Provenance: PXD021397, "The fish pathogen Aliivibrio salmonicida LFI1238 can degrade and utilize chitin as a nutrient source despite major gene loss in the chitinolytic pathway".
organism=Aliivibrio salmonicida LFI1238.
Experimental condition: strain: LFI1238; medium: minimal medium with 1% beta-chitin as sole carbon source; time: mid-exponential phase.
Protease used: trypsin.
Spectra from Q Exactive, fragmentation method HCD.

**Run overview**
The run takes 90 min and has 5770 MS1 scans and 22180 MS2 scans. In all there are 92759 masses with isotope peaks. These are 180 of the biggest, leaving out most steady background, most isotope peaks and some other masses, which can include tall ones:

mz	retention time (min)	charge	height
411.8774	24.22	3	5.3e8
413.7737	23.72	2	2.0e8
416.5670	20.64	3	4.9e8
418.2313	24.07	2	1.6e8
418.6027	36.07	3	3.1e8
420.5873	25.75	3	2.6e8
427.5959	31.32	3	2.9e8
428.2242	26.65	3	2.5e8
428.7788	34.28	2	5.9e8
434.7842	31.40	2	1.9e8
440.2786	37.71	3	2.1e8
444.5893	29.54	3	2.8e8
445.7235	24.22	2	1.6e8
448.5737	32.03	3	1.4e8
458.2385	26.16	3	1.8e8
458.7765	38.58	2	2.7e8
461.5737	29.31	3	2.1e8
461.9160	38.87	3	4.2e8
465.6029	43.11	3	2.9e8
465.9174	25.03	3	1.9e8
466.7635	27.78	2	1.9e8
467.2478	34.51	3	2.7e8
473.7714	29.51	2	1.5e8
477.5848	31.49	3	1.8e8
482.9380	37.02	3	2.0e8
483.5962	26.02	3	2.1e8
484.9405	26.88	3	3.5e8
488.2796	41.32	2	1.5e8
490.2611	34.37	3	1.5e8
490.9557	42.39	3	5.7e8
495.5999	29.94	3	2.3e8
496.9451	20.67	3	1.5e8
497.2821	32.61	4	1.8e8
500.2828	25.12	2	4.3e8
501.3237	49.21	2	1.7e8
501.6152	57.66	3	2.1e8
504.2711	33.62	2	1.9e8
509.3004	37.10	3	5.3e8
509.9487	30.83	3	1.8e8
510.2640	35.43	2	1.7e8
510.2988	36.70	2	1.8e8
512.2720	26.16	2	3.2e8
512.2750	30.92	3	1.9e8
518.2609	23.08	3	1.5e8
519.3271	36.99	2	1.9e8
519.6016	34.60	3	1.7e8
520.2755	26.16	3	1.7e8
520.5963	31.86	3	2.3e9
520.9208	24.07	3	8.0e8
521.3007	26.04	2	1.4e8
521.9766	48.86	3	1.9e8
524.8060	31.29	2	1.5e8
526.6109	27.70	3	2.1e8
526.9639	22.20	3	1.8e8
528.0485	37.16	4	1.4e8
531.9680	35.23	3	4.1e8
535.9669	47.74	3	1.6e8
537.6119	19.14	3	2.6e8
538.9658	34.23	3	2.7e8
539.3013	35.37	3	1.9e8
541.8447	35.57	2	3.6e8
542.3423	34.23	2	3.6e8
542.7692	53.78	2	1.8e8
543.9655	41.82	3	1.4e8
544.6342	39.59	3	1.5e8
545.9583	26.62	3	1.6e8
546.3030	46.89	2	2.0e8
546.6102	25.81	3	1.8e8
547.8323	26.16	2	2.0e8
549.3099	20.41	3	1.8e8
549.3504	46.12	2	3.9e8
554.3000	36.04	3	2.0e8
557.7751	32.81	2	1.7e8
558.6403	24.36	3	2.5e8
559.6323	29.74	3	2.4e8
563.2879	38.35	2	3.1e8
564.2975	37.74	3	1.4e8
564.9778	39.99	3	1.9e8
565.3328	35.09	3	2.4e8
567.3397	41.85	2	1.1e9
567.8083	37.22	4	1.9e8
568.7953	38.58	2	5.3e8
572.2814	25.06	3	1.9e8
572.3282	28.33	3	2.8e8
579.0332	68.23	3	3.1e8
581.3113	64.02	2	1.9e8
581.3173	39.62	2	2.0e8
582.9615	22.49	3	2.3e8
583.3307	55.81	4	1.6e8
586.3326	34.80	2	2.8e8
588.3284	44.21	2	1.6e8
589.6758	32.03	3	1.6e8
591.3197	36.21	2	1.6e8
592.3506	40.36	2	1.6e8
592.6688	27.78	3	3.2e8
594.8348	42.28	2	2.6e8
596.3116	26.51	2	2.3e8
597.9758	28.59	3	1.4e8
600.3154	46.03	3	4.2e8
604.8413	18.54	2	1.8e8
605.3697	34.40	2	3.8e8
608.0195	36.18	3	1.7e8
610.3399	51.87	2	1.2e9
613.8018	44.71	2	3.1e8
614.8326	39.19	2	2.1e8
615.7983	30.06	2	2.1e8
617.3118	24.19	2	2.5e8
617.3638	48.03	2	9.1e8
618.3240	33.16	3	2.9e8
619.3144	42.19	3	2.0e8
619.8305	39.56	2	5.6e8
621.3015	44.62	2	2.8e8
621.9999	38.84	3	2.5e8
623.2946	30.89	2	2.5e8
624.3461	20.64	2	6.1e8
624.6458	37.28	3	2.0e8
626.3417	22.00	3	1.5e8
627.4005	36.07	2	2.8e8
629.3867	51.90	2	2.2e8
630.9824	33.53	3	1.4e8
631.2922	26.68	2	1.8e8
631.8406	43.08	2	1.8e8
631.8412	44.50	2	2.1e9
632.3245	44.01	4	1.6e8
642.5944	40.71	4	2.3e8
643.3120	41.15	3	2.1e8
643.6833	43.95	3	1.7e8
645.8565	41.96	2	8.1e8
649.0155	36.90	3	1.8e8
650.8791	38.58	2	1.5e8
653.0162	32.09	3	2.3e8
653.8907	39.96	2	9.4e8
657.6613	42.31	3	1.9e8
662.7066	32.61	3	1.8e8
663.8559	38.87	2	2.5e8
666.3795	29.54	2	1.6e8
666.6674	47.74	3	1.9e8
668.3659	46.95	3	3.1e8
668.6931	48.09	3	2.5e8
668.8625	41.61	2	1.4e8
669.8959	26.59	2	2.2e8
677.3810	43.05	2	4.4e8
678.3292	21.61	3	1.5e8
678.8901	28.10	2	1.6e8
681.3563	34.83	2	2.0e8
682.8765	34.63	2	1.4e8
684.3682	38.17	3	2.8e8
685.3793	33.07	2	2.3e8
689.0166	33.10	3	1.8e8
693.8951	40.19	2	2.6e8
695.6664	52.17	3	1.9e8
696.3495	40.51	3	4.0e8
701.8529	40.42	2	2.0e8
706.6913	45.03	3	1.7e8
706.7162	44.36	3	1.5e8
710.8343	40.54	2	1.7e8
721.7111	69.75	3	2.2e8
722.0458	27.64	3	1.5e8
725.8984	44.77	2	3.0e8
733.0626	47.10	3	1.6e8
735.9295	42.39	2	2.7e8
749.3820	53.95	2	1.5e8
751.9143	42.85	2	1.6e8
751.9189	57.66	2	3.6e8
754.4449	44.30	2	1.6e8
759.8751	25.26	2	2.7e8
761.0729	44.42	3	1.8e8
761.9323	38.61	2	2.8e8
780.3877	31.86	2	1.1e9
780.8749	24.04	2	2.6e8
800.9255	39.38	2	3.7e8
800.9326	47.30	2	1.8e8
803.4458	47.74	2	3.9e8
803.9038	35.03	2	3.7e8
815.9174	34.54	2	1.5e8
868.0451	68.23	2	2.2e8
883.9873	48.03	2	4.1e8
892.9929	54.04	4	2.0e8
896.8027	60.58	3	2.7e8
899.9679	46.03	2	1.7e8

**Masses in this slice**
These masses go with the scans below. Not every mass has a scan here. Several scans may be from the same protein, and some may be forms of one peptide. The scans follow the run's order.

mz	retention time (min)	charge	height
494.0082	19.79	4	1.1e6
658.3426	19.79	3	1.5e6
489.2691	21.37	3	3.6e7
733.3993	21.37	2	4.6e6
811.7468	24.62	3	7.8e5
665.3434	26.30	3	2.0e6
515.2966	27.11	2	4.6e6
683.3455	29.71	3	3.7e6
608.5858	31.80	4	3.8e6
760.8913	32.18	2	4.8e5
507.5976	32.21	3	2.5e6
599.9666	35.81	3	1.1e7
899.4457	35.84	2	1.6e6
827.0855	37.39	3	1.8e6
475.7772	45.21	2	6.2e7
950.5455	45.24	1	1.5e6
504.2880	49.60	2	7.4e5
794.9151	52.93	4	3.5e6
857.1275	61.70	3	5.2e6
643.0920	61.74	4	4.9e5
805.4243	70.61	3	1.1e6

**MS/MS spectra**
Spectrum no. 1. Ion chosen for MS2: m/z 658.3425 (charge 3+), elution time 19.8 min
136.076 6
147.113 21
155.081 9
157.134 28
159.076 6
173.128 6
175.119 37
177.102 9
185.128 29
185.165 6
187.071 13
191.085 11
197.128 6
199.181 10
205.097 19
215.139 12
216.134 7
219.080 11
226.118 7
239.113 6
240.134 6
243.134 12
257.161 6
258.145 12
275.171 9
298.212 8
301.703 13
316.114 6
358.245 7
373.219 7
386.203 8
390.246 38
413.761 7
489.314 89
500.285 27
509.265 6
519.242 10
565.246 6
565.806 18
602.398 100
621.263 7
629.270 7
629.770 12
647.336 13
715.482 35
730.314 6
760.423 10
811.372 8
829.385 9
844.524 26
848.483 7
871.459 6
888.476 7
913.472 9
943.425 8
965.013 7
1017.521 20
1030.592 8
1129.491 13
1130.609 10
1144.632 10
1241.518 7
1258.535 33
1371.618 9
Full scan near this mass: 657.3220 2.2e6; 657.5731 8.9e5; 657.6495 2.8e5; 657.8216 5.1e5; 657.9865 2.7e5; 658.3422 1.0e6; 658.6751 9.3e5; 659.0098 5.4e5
Fragment assignments: y1 175.119 | y3 390.246 | y4 489.314 | y5 602.398 | y5^2 301.703 | y6 715.482 | y6^2 358.245 | y7 844.524 | y9 1030.592 | y10 1144.632 | y17^2 913.472 | b2 205.097 | b6 629.270 | b7 730.314 | b8 829.385 | b9 943.425 | b11 1129.491 | b11^2 565.246 | b12 1258.535 | b12^2 629.770 | b13 1371.618 | y3-17 373.219 | y7-18^2 413.761 | b8-18 811.372 | b12-17 1241.518 | b12-17^2 621.263 | a2 177.102 | GT internal 159.076 | GE internal 187.071 | EI-28 internal 215.139 | SK internal 216.134 | TH internal 239.113 | EI internal 243.134 | GEE internal 316.114
Call: FGEGTHTVNGEEIIVSKR (99%)
From: ribonucleoside-diphosphate reductase (nrdB, B6EN44)
Probably co-isolated: ALIEQLKDEQK, charge 2, m/z 657.87; its peaks: y1 147.113 | b2 185.128 | y2 275.171 | b3 298.212 | y4 519.242 | y5 647.336 | y6 760.423 | y7 888.476 | y8 1017.521 | y9 1130.609

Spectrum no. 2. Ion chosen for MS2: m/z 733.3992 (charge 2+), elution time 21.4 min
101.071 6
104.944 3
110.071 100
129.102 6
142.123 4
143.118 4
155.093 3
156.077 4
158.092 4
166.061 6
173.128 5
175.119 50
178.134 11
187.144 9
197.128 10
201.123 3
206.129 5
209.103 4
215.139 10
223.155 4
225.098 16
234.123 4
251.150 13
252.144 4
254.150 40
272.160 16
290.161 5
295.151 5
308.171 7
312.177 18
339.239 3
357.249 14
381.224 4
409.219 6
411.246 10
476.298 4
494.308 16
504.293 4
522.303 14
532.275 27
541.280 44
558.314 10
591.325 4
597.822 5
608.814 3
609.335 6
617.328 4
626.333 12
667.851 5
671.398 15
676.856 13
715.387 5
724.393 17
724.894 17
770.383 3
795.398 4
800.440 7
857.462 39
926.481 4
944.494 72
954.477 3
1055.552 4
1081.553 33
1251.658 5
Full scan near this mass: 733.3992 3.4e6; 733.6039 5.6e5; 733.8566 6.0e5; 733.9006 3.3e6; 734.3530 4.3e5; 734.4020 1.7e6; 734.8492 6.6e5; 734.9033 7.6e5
Fragment assignments: y1 175.119 | y2 312.177 | y3 411.246 | y4 558.314 | y5 671.398 | y6 800.440 | y7 857.462 | y8 944.494 | y9 1081.553 | y9^2 541.280 | y10^2 597.822 | y11 1251.658 | y11^2 626.333 | y12^2 676.856 | b2 215.139 | b3 272.160 | b5 522.303 | b6 609.335 | b8 795.398 | b10 1055.552 | y1-17 158.092 | y2-17 295.151 | y8-18 926.481 | y9-18^2 532.275 | y11-18^2 617.328 | y12-18^2 667.851 | b2-18 197.128 | b3-18 254.150 | b5-18 504.293 | b6-18 591.325 | a2 187.144 | a5 494.308 | parent-18^2 724.393 | LH-28 internal 223.155 | HS internal 225.098 | LH internal 251.150 | GLH internal 308.171 | TGLH internal 409.219 | immonium H 110.071 | parent-18^2 iso1 724.894
Call: LTGLHSGELFVHR (99%)
From: Carbonic anhydrase (can, B6ELE8)

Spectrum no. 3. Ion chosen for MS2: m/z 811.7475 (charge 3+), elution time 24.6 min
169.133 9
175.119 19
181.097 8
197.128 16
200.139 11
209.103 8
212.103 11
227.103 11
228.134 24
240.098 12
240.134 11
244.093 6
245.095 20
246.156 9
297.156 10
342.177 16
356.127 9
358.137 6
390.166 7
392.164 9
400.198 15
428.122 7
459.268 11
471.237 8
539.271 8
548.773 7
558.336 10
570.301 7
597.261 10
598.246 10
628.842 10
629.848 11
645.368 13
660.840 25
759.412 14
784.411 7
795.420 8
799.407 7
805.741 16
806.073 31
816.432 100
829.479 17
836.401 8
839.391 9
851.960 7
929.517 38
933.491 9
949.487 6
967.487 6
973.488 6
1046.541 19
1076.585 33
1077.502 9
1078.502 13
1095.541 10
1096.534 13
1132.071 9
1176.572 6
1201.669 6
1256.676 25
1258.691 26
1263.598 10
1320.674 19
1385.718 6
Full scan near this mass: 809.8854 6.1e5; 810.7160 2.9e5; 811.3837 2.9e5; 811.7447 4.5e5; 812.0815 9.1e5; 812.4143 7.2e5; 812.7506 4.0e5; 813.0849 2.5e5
Fragment assignments: y1 175.119 | y2 246.156 | y4 459.268 | y5 558.336 | y6 645.368 | y7 759.412 | y8 816.432 | y9 929.517 | y10 1076.585 | y12 1320.674 | y12^2 660.840 | y17^2 967.487 | y8-17 799.407 | y12-64 1256.676 | y12-64^2 628.842 | y13-64 1385.718 | b2-18 240.098 | b5-18 597.261 | b5-17 598.246 | b7-17 839.391 | b9-18 1095.541 | b9-17 1096.534 | b9-17^2 548.773 | parent-18^3 805.741 | parent-17^3 806.073 | EP internal 227.103 | DQ internal 244.093 | PM(ox) internal 245.095 | NDQ internal 358.137 | PM(ox)F internal 392.164
Call: QEKNDQLKEPM(ox)FLGNSVNVAR (99%)
From: ribonucleoside-diphosphate reductase (nrdB, B6EN44)

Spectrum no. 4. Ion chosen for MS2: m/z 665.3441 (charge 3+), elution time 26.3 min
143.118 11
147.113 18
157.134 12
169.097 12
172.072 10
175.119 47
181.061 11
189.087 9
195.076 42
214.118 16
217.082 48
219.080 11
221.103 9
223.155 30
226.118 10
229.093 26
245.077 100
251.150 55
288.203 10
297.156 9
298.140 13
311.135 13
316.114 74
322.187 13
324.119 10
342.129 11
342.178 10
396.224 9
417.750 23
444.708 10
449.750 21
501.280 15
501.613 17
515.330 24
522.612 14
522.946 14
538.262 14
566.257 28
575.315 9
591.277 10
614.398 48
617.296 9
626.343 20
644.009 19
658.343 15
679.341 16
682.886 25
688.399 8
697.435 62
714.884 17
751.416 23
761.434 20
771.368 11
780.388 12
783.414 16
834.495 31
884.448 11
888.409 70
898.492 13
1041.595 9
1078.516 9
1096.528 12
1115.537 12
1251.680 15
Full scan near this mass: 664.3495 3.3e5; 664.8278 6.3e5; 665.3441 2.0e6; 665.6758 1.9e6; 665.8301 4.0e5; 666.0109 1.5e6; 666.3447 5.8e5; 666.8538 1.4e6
Fragment assignments: y1 175.119 | y2 288.203 | y4 515.330 | y5 614.398 | y6 761.434 | y7 898.492 | y7^2 449.750 | y11^2 658.343 | y12^2 714.884 | y13^2 783.414 | b2 245.077 | b3 316.114 | b5 566.257 | b6 679.341 | b7 780.388 | b10 1096.528 | b11^2 617.296 | y6-64 697.435 | y7-64 834.495 | y7-64^2 417.750 | y11-64 1251.680 | y11-64^2 626.343 | y12-64^2 682.886 | y13-64^2 751.416 | b10-18 1078.516 | a2 217.082 | a5 538.262 | parent-64^3 644.009 | ALH internal 322.187
Call: DEALHLTSTQHM(ox)VNLLR (99%)
From: ribonucleoside-diphosphate reductase (nrdB, B6EN44)

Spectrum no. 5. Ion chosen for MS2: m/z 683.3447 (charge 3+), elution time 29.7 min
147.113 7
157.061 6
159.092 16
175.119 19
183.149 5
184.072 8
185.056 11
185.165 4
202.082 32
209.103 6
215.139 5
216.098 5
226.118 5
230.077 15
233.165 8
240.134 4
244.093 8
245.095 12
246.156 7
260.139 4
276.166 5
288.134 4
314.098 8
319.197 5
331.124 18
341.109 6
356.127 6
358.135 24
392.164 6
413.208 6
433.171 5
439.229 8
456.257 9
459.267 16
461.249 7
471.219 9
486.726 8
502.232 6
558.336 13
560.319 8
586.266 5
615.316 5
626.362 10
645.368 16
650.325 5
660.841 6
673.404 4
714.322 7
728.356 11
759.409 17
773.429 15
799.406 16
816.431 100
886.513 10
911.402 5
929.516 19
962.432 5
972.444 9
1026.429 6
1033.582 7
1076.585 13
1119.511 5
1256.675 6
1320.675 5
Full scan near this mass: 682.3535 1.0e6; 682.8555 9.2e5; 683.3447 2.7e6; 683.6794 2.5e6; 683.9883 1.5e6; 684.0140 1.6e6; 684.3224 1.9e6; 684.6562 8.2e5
Compared with scan 3, the neutral mass is about 385.21 Da lighter. Shared peaks include scan 3's y5, y6, y7, y8, y9, y10, y12 and y12^2.
Fragment assignments: y1 175.119 | y2 246.156 | y4 459.267 | y5 558.336 | y6 645.368 | y7 759.409 | y8 816.431 | y9 929.516 | y10 1076.585 | y12 1320.675 | y12^2 660.841 | b2 230.077 | b3 358.135 | b4 471.219 | b6 728.356 | b7^2 413.208 | b8 972.444 | b8^2 486.726 | b9 1119.511 | y8-17 799.406 | y9-18^2 456.257 | y12-64 1256.675 | b3-17 341.109 | a2 202.082 | DQ-28 internal 216.098 | DQ internal 244.093 | PM(ox) internal 245.095 | PM(ox)F internal 392.164 | KEPM(ox) internal 502.232
Call: NDQLKEPM(ox)FLGNSVNVAR (99%)
From: ribonucleoside-diphosphate reductase (nrdB, B6EN44)

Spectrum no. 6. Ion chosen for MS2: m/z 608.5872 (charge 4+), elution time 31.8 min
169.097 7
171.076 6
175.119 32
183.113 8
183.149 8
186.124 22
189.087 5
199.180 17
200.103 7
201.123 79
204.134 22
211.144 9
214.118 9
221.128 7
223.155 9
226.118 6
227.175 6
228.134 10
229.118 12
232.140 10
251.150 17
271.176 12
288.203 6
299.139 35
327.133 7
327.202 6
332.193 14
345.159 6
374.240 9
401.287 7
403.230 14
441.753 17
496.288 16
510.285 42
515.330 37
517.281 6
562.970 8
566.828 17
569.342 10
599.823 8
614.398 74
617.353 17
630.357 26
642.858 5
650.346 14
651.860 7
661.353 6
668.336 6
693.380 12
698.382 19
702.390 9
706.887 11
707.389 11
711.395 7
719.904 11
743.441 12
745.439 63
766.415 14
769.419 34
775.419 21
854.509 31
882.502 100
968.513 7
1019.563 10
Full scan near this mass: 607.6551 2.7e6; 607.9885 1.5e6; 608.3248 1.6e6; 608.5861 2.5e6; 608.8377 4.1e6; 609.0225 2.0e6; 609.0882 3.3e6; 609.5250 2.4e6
Against scan 4, this peptide measures about 437.31 Da heavier. Shared peaks include scan 4's y1, y2, y4 and y5.
Fragment assignments: y1 175.119 | y2 288.203 | y3 401.287 | y4 515.330 | y5 614.398 | y6 745.439 | y10^2 599.823 | y11^2 650.346 | y12^2 706.887 | b2 227.175 | b5 569.342 | b6 698.382 | b7 769.419 | b8 882.502 | b8^2 441.753 | b9 1019.563 | b9^2 510.285 | b10^2 566.828 | b11^2 617.353 | b13^2 711.395 | b14^2 775.419 | b14^3 517.281 | b15^3 562.970 | y2-17 271.176 | b12-18^2 651.860 | b13-18^2 702.390 | b14-18^2 766.415 | a2 199.180 | a8 854.509 | TS-18 internal 171.076 | VN-28 internal 186.124 | TS internal 189.087 | VN internal 214.118 | LH-28 internal 223.155 | NL internal 228.134 | LH internal 251.150 | VNL internal 327.202 | MVN internal 345.159 | y12^2 iso1 707.389
Call: LIARDEALHLTSTQHMVNLLR (99%)
From: ribonucleoside-diphosphate reductase (nrdB, B6EN44)

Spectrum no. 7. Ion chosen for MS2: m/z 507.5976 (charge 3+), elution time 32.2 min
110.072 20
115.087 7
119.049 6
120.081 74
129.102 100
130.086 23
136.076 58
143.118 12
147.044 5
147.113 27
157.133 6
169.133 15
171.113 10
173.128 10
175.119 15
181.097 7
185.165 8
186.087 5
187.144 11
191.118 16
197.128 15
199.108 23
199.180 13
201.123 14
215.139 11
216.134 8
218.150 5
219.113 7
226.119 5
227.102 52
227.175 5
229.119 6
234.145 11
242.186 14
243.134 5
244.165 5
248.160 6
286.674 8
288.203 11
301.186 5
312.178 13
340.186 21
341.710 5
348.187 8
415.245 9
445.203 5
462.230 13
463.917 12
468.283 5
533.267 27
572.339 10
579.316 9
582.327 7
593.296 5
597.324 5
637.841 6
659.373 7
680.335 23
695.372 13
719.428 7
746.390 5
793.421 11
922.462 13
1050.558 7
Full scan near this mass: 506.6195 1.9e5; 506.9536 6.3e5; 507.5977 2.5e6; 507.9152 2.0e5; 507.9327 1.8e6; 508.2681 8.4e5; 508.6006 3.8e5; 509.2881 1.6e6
Fragment assignments: y1 147.113 | y2 234.145 | y3 348.187 | y4 462.230 | y5 533.267 | y6 680.335 | y7 793.421 | y8 922.462 | y9 1050.558 | y10^2 582.327 | y12^2 695.372 | y12^3 463.917 | y1-18 129.102 | y1-17 130.086 | y2-18 216.134 | y4-17 445.203 | y11-18^2 637.841 | PEL internal 340.186 | PELK internal 468.283 | PELKE internal 597.324 | immonium F 120.081
Call: MPELKELFANNSK (99%)
From: Carbonic anhydrase (can, B6ELE8)

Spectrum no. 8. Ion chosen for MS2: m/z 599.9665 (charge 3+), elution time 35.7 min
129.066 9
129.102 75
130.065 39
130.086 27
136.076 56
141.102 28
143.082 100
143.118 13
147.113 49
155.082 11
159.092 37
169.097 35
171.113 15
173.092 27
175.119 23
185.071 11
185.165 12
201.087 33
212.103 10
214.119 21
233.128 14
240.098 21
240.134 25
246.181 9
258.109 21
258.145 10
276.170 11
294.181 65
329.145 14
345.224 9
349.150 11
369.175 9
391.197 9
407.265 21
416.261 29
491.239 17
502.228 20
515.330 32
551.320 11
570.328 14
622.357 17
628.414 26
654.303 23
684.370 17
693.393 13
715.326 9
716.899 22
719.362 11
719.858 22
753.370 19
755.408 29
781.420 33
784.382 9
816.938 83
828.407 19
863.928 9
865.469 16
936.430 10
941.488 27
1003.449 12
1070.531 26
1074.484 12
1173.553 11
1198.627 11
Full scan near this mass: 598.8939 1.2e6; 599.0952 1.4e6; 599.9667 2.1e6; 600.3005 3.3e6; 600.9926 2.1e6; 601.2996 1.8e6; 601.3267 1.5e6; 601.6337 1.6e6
Fragment assignments: y1 147.113 | y2 294.181 | y3 407.265 | y4 570.328 | y5 684.370 | y6 755.408 | y7 941.488 | y8 1070.531 | y9 1198.627 | y13^2 828.407 | y14^2 863.928 | b2 143.082 | b3 214.119 | y1-18 129.102 | y1-17 130.086 | y2-18 276.170 | y11-18^2 719.362 | y11-17^2 719.858 | y12-17^2 784.382 | AEQ internal 329.145 | ANY internal 349.150 | NYL internal 391.197 | immonium Y 136.076 | immonium W 159.092
Call: AAAEQEKEWANYLFK (99%)
From: ribonucleoside-diphosphate reductase (nrdB, B6EN44)

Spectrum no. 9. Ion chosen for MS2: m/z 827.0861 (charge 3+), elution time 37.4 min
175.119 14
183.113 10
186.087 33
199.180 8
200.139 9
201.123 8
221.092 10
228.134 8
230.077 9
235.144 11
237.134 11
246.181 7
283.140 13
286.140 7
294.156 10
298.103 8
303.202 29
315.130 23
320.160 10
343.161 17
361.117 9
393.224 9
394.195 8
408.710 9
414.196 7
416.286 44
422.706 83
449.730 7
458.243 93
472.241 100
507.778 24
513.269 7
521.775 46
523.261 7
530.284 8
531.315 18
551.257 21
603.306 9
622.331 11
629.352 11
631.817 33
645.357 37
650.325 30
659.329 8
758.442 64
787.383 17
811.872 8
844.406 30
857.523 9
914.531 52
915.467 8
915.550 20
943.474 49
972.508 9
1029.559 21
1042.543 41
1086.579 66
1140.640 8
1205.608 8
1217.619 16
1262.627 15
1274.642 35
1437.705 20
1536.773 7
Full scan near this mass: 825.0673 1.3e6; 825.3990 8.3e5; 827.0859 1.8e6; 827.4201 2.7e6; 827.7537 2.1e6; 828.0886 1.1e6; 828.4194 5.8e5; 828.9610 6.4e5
Fragment assignments: y2 246.181 | y3 303.202 | y4 416.286 | y5 531.315 | y6 645.357 | y7 758.442 | y9 914.531 | y10 1029.559 | y11 1086.579 | y12 1217.619 | y13 1274.642 | y14 1437.705 | y15 1536.773 | y18^2 915.467 | b2 186.087 | b3 315.130 | b4 414.196 | b5 551.257 | b6 650.325 | b7 787.383 | b7^2 394.195 | b8 844.406 | b8^2 422.706 | b9 943.474 | b9^2 472.241 | b10 1042.543 | b10^2 521.775 | b11 1205.608 | b11^2 603.306 | b12 1262.627 | b12^2 631.817 | b16^2 811.872 | b3-17 298.103 | a5 523.261 | a6 622.331 | LN-28 internal 200.139 | YG internal 221.092 | LN internal 228.134 | ND internal 230.077 | VH internal 237.134 | DLG internal 286.140 | VHG internal 294.156 | VYG internal 320.160 | LND internal 343.161 | GMGD internal 361.117 | VHGV internal 393.224
Call: GQEVHVHGVVYGMGDGVLNDLGVK (99%)
From: Carbonic anhydrase (can, B6ELE8)

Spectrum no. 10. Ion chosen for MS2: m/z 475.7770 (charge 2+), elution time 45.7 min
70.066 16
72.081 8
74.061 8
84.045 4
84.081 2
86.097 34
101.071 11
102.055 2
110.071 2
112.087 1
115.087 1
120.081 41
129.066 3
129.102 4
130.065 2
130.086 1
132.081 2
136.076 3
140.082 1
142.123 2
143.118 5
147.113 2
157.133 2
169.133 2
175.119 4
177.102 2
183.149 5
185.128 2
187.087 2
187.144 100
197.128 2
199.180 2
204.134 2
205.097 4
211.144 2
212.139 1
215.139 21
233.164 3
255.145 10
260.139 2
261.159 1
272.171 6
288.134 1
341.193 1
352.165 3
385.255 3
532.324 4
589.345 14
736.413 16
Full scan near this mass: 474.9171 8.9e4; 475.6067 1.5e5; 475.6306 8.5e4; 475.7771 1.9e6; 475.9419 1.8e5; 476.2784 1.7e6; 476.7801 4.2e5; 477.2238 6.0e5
Fragment assignments: y1 175.119 | y2 272.171 | y3 385.255 | y4 532.324 | y5 589.345 | y6 736.413 | b2 215.139 | y2-17 255.145 | b2-18 197.128 | a1 74.061 | a2 187.144 | FG-28 internal 177.102 | LP-28 internal 183.149 | FG internal 205.097 | LP internal 211.144 | LF-28 internal 233.164 | LF internal 261.159 | FGF internal 352.165 | immonium P 70.066 | immonium L/I 86.097 | immonium R-17 112.087 | immonium F 120.081
Call: TLFGFLPR (99%)
From: Carbonic anhydrase (can, B6ELE8)

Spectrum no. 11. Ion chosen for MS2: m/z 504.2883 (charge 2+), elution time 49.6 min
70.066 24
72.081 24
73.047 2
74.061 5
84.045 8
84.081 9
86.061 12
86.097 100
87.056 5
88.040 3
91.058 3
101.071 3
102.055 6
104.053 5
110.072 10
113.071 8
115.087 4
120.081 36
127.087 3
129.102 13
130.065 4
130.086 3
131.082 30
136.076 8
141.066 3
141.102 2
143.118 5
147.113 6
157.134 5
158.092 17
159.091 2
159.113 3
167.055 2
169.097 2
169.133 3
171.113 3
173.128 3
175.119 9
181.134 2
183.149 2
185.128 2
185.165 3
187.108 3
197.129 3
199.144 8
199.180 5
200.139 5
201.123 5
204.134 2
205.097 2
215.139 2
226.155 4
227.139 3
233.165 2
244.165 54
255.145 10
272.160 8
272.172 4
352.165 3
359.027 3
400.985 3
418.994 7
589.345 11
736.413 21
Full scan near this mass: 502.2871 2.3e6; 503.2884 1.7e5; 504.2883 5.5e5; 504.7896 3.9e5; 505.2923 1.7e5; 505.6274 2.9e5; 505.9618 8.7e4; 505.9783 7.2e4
Fragment assignments: y1 175.119 | y2 272.172 | y5 589.345 | b2 272.160 | y1-17 158.092 | y2-17 255.145 | a1 131.082 | a2 244.165 | FG internal 205.097 | FGF internal 352.165 | immonium P 70.066 | immonium T 74.061 | immonium L/I 86.097 | immonium F 120.081
Call: (cam)-TLFGFLPR (40%); something else (60%)
From: Carbonic anhydrase (can, B6ELE8), if the peptide is right

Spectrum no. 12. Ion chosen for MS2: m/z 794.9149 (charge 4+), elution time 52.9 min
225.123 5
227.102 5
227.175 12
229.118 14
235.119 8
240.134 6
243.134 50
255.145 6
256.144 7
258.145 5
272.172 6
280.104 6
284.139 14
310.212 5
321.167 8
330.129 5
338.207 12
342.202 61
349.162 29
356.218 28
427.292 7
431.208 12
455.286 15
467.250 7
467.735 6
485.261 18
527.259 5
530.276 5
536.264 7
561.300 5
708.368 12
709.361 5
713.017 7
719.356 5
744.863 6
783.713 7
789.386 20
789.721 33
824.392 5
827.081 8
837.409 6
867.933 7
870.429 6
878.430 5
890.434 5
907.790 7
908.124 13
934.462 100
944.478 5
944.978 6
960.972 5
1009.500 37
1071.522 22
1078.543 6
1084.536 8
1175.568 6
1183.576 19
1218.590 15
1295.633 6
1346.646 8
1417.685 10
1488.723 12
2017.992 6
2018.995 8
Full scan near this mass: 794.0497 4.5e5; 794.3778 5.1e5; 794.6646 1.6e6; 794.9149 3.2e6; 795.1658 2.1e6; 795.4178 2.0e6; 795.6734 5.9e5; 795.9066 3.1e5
Fragment assignments: y2 272.172 | y5 561.300 | y6 708.368 | y7 837.409 | y8 934.462 | y8^2 467.735 | y9 1071.522 | y9^2 536.264 | y10 1218.590 | y11 1346.646 | y12 1417.685 | y13 1488.723 | y13^2 744.863 | y15^2 867.933 | y16^2 960.972 | y17 2017.992 | y17^2 1009.500 | y20^2 1183.576 | y20^3 789.386 | y21^3 827.081 | y23^3 907.790 | y24^4 709.361 | b3 342.202 | b4 455.286 | y2-17 255.145 | y9-18^2 527.259 | y22-18^2 1295.633 | a4 427.292 | EI-18 internal 225.123 | PE internal 227.102 | II internal 227.175 | VE internal 229.118 | HP internal 235.119 | EI internal 243.134 | PW-28 internal 256.144 | PW internal 284.139 | EII-18 internal 338.207 | PNH internal 349.162 | EII internal 356.218 | PWF internal 431.208 | EIIE internal 485.261 | PWFV internal 530.276 | y20^3 iso1 789.721 | y23^3 iso1 908.124 | y17 iso1 2018.995
Call: LVEIIEIPNHPWFVAAQFHPEFTSTPR with an M+1 precursor (90%)
From: CTP synthase (pyrG, B6EKL9)

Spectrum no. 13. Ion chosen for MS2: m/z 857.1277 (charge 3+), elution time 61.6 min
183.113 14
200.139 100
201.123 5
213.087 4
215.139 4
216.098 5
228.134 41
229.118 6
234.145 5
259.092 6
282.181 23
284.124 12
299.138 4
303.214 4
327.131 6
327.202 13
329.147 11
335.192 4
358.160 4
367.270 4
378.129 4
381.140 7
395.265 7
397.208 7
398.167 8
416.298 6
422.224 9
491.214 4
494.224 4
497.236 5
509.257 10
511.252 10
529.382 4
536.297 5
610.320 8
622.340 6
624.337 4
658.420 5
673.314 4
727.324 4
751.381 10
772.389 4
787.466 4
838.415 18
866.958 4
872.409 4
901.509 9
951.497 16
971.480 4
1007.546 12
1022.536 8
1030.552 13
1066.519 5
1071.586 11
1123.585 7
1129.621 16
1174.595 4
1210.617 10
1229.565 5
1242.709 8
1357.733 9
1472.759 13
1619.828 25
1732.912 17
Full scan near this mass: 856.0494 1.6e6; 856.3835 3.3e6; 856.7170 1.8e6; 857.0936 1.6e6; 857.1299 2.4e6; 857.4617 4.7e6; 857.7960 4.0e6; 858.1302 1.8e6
Fragment assignments: y2 303.214 | y3 416.298 | y4 529.382 | y5 658.420 | y6 787.466 | y7 901.509 | y8 1030.552 | y9 1129.621 | y10 1242.709 | y11 1357.733 | y12 1472.759 | y13 1619.828 | y14 1732.912 | y14^2 866.958 | y17^2 1007.546 | b2 228.134 | b3 327.202 | a2 200.139 | DI-28 internal 201.123 | DP internal 213.087 | DI internal 229.118 | EE internal 259.092 | PAI internal 282.181 | DPA internal 284.124 | NDP internal 327.131 | VND internal 329.147 | FDD internal 378.129 | PAII internal 395.265 | DPAI internal 397.208 | NDPA internal 398.167 | IFDD internal 491.214
Call: NIVNDPAIIFDDIVENEEILKR (90%)
From: ribonucleoside-diphosphate reductase (nrdB, B6EN44)

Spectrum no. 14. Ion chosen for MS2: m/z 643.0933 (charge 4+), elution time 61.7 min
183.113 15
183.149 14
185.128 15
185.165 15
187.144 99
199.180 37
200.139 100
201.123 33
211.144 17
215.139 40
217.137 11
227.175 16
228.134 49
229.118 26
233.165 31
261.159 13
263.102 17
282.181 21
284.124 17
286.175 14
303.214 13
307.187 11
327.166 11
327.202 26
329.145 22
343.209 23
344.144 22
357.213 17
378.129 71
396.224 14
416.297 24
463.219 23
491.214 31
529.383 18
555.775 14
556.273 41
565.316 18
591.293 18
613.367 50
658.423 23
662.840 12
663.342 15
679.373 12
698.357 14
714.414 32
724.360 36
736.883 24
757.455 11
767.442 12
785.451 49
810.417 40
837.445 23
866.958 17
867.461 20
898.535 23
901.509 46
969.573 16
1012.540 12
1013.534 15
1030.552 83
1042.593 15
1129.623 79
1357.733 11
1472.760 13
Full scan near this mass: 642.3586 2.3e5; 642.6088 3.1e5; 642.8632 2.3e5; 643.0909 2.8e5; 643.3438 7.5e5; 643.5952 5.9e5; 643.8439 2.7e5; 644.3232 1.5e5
The same neutral mass as scan 13, in a different charge state and at about the same time. Recurring here: scan 13's y4, y5, y7, y8, y9, y11, y12 and y14^2.
Fragment assignments: y2 303.214 | y3 416.297 | y4 529.383 | y5 658.423 | y7 901.509 | y8 1030.552 | y9 1129.623 | y9^2 565.316 | y11 1357.733 | y11^2 679.373 | y12 1472.760 | y12^2 736.883 | y13^2 810.417 | y14^2 866.958 | b2 228.134 | b3 327.202 | b5 556.273 | b7 724.360 | b8 837.445 | y8-18 1012.540 | y8-17 1013.534 | a2 200.139 | AI internal 185.128 | II-28 internal 199.180 | DI-28 internal 201.123 | II internal 227.175 | DI internal 229.118 | IF-28 internal 233.165 | IF internal 261.159 | FD internal 263.102 | PAI internal 282.181 | DPA internal 284.124 | VND internal 329.145 | DDI internal 344.144 | FDD internal 378.129 | IFDD internal 491.214 | y14^2 iso1 867.461
Call: NIVNDPAIIFDDIVENEEILKR (99%)
From: ribonucleoside-diphosphate reductase (nrdB, B6EN44)
Probably co-isolated: TIAAIEAGDKEAATAALAIATPLLDR, charge 4, m/z 642.36; its peaks: b2 215.139 | b3 286.175 | b4 357.213 | y5 613.367 | y6 714.414 | y7 785.451 | y8 898.535 | y9 969.573

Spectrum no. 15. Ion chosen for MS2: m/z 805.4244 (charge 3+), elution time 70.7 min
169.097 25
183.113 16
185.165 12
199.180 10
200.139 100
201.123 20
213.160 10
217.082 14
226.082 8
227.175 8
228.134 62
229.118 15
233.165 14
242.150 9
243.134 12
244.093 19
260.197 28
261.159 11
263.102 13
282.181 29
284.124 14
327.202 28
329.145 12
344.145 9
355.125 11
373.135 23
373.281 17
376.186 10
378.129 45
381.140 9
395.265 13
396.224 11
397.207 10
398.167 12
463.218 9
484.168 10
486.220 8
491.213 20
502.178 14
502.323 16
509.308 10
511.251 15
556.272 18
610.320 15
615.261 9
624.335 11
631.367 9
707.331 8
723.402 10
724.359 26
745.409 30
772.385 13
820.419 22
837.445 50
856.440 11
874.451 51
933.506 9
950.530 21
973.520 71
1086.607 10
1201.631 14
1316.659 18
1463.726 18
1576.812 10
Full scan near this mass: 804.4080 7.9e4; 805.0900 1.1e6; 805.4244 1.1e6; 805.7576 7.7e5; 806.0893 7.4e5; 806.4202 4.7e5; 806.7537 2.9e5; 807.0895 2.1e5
Fragment assignments: y2 260.197 | y3 373.281 | y4 502.323 | y5 631.367 | y6 745.409 | y7 874.451 | y8 973.520 | y9 1086.607 | y10 1201.631 | y11 1316.659 | y12 1463.726 | y13 1576.812 | b2 228.134 | b3 327.202 | b5 556.272 | b7 724.359 | b8 837.445 | b9 950.530 | y7-18 856.440 | b7-17 707.331 | b8-17 820.419 | b9-17 933.506 | a2 200.139 | PA internal 169.097 | IV-28 internal 185.165 | II-28 internal 199.180 | DI-28 internal 201.123 | IV internal 213.160 | EN-18 internal 226.082 | II internal 227.175 | DI internal 229.118 | IF-28 internal 233.165 | EI internal 243.134 | EN internal 244.093 | IF internal 261.159 | FD internal 263.102 | PAI internal 282.181 | DPA internal 284.124 | VND internal 329.145 | DDI internal 344.145 | ENE-18 internal 355.125 | ENE internal 373.135 | IFD internal 376.186 | FDD internal 378.129 | PAII internal 395.265 | DPAI internal 397.207 | NDPA internal 398.167 | NEEI internal 486.220 | IFDD internal 491.213 | ENEE internal 502.178
Call: NIVNDPAIIFDDIVENEEILK with an M+1 precursor (99%)
From: ribonucleoside-diphosphate reductase (nrdB, B6EN44)

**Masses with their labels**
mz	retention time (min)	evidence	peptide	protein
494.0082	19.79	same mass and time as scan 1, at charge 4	FGEGTHTVNGEEIIVSKR	nrdB
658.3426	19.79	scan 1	FGEGTHTVNGEEIIVSKR	nrdB
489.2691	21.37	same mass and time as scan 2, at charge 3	LTGLHSGELFVHR	can
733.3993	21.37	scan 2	LTGLHSGELFVHR	can
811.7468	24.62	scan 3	QEKNDQLKEPM(ox)FLGNSVNVAR	nrdB
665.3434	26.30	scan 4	DEALHLTSTQHM(ox)VNLLR	nrdB
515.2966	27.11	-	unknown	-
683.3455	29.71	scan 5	NDQLKEPM(ox)FLGNSVNVAR	nrdB
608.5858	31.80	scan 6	LIARDEALHLTSTQHMVNLLR	nrdB
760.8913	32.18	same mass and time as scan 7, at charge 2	MPELKELFANNSK	can
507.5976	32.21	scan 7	MPELKELFANNSK	can
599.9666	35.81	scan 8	AAAEQEKEWANYLFK	nrdB
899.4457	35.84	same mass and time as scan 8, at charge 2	AAAEQEKEWANYLFK	nrdB
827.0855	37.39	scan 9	GQEVHVHGVVYGMGDGVLNDLGVK	can
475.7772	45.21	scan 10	TLFGFLPR	can
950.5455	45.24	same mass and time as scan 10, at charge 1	TLFGFLPR	can
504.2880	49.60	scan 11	(cam)-TLFGFLPR (only a guess)	can, if the peptide is right
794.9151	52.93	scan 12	LVEIIEIPNHPWFVAAQFHPEFTSTPR with an M+1 precursor	pyrG
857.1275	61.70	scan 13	NIVNDPAIIFDDIVENEEILKR	nrdB
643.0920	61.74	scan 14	NIVNDPAIIFDDIVENEEILKR	nrdB
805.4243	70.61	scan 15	NIVNDPAIIFDDIVENEEILK with an M+1 precursor	nrdB

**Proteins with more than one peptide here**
- Scans 1, 3, 4, 5, 6, 8, 13, 14 and 15: 8 peptides of ribonucleoside-diphosphate reductase (nrdB, B6EN44). These scans cover residues 8-28, 129-150, 171-188, 234-254 and 279-293 of its 377 residues.
- Scans 2, 7, 9 and 10: 4 peptides of Carbonic anhydrase (can, B6ELE8). These scans cover residues 1-13, 52-64, 132-139 and 171-194 of its 219 residues. Scan 11 may belong here too.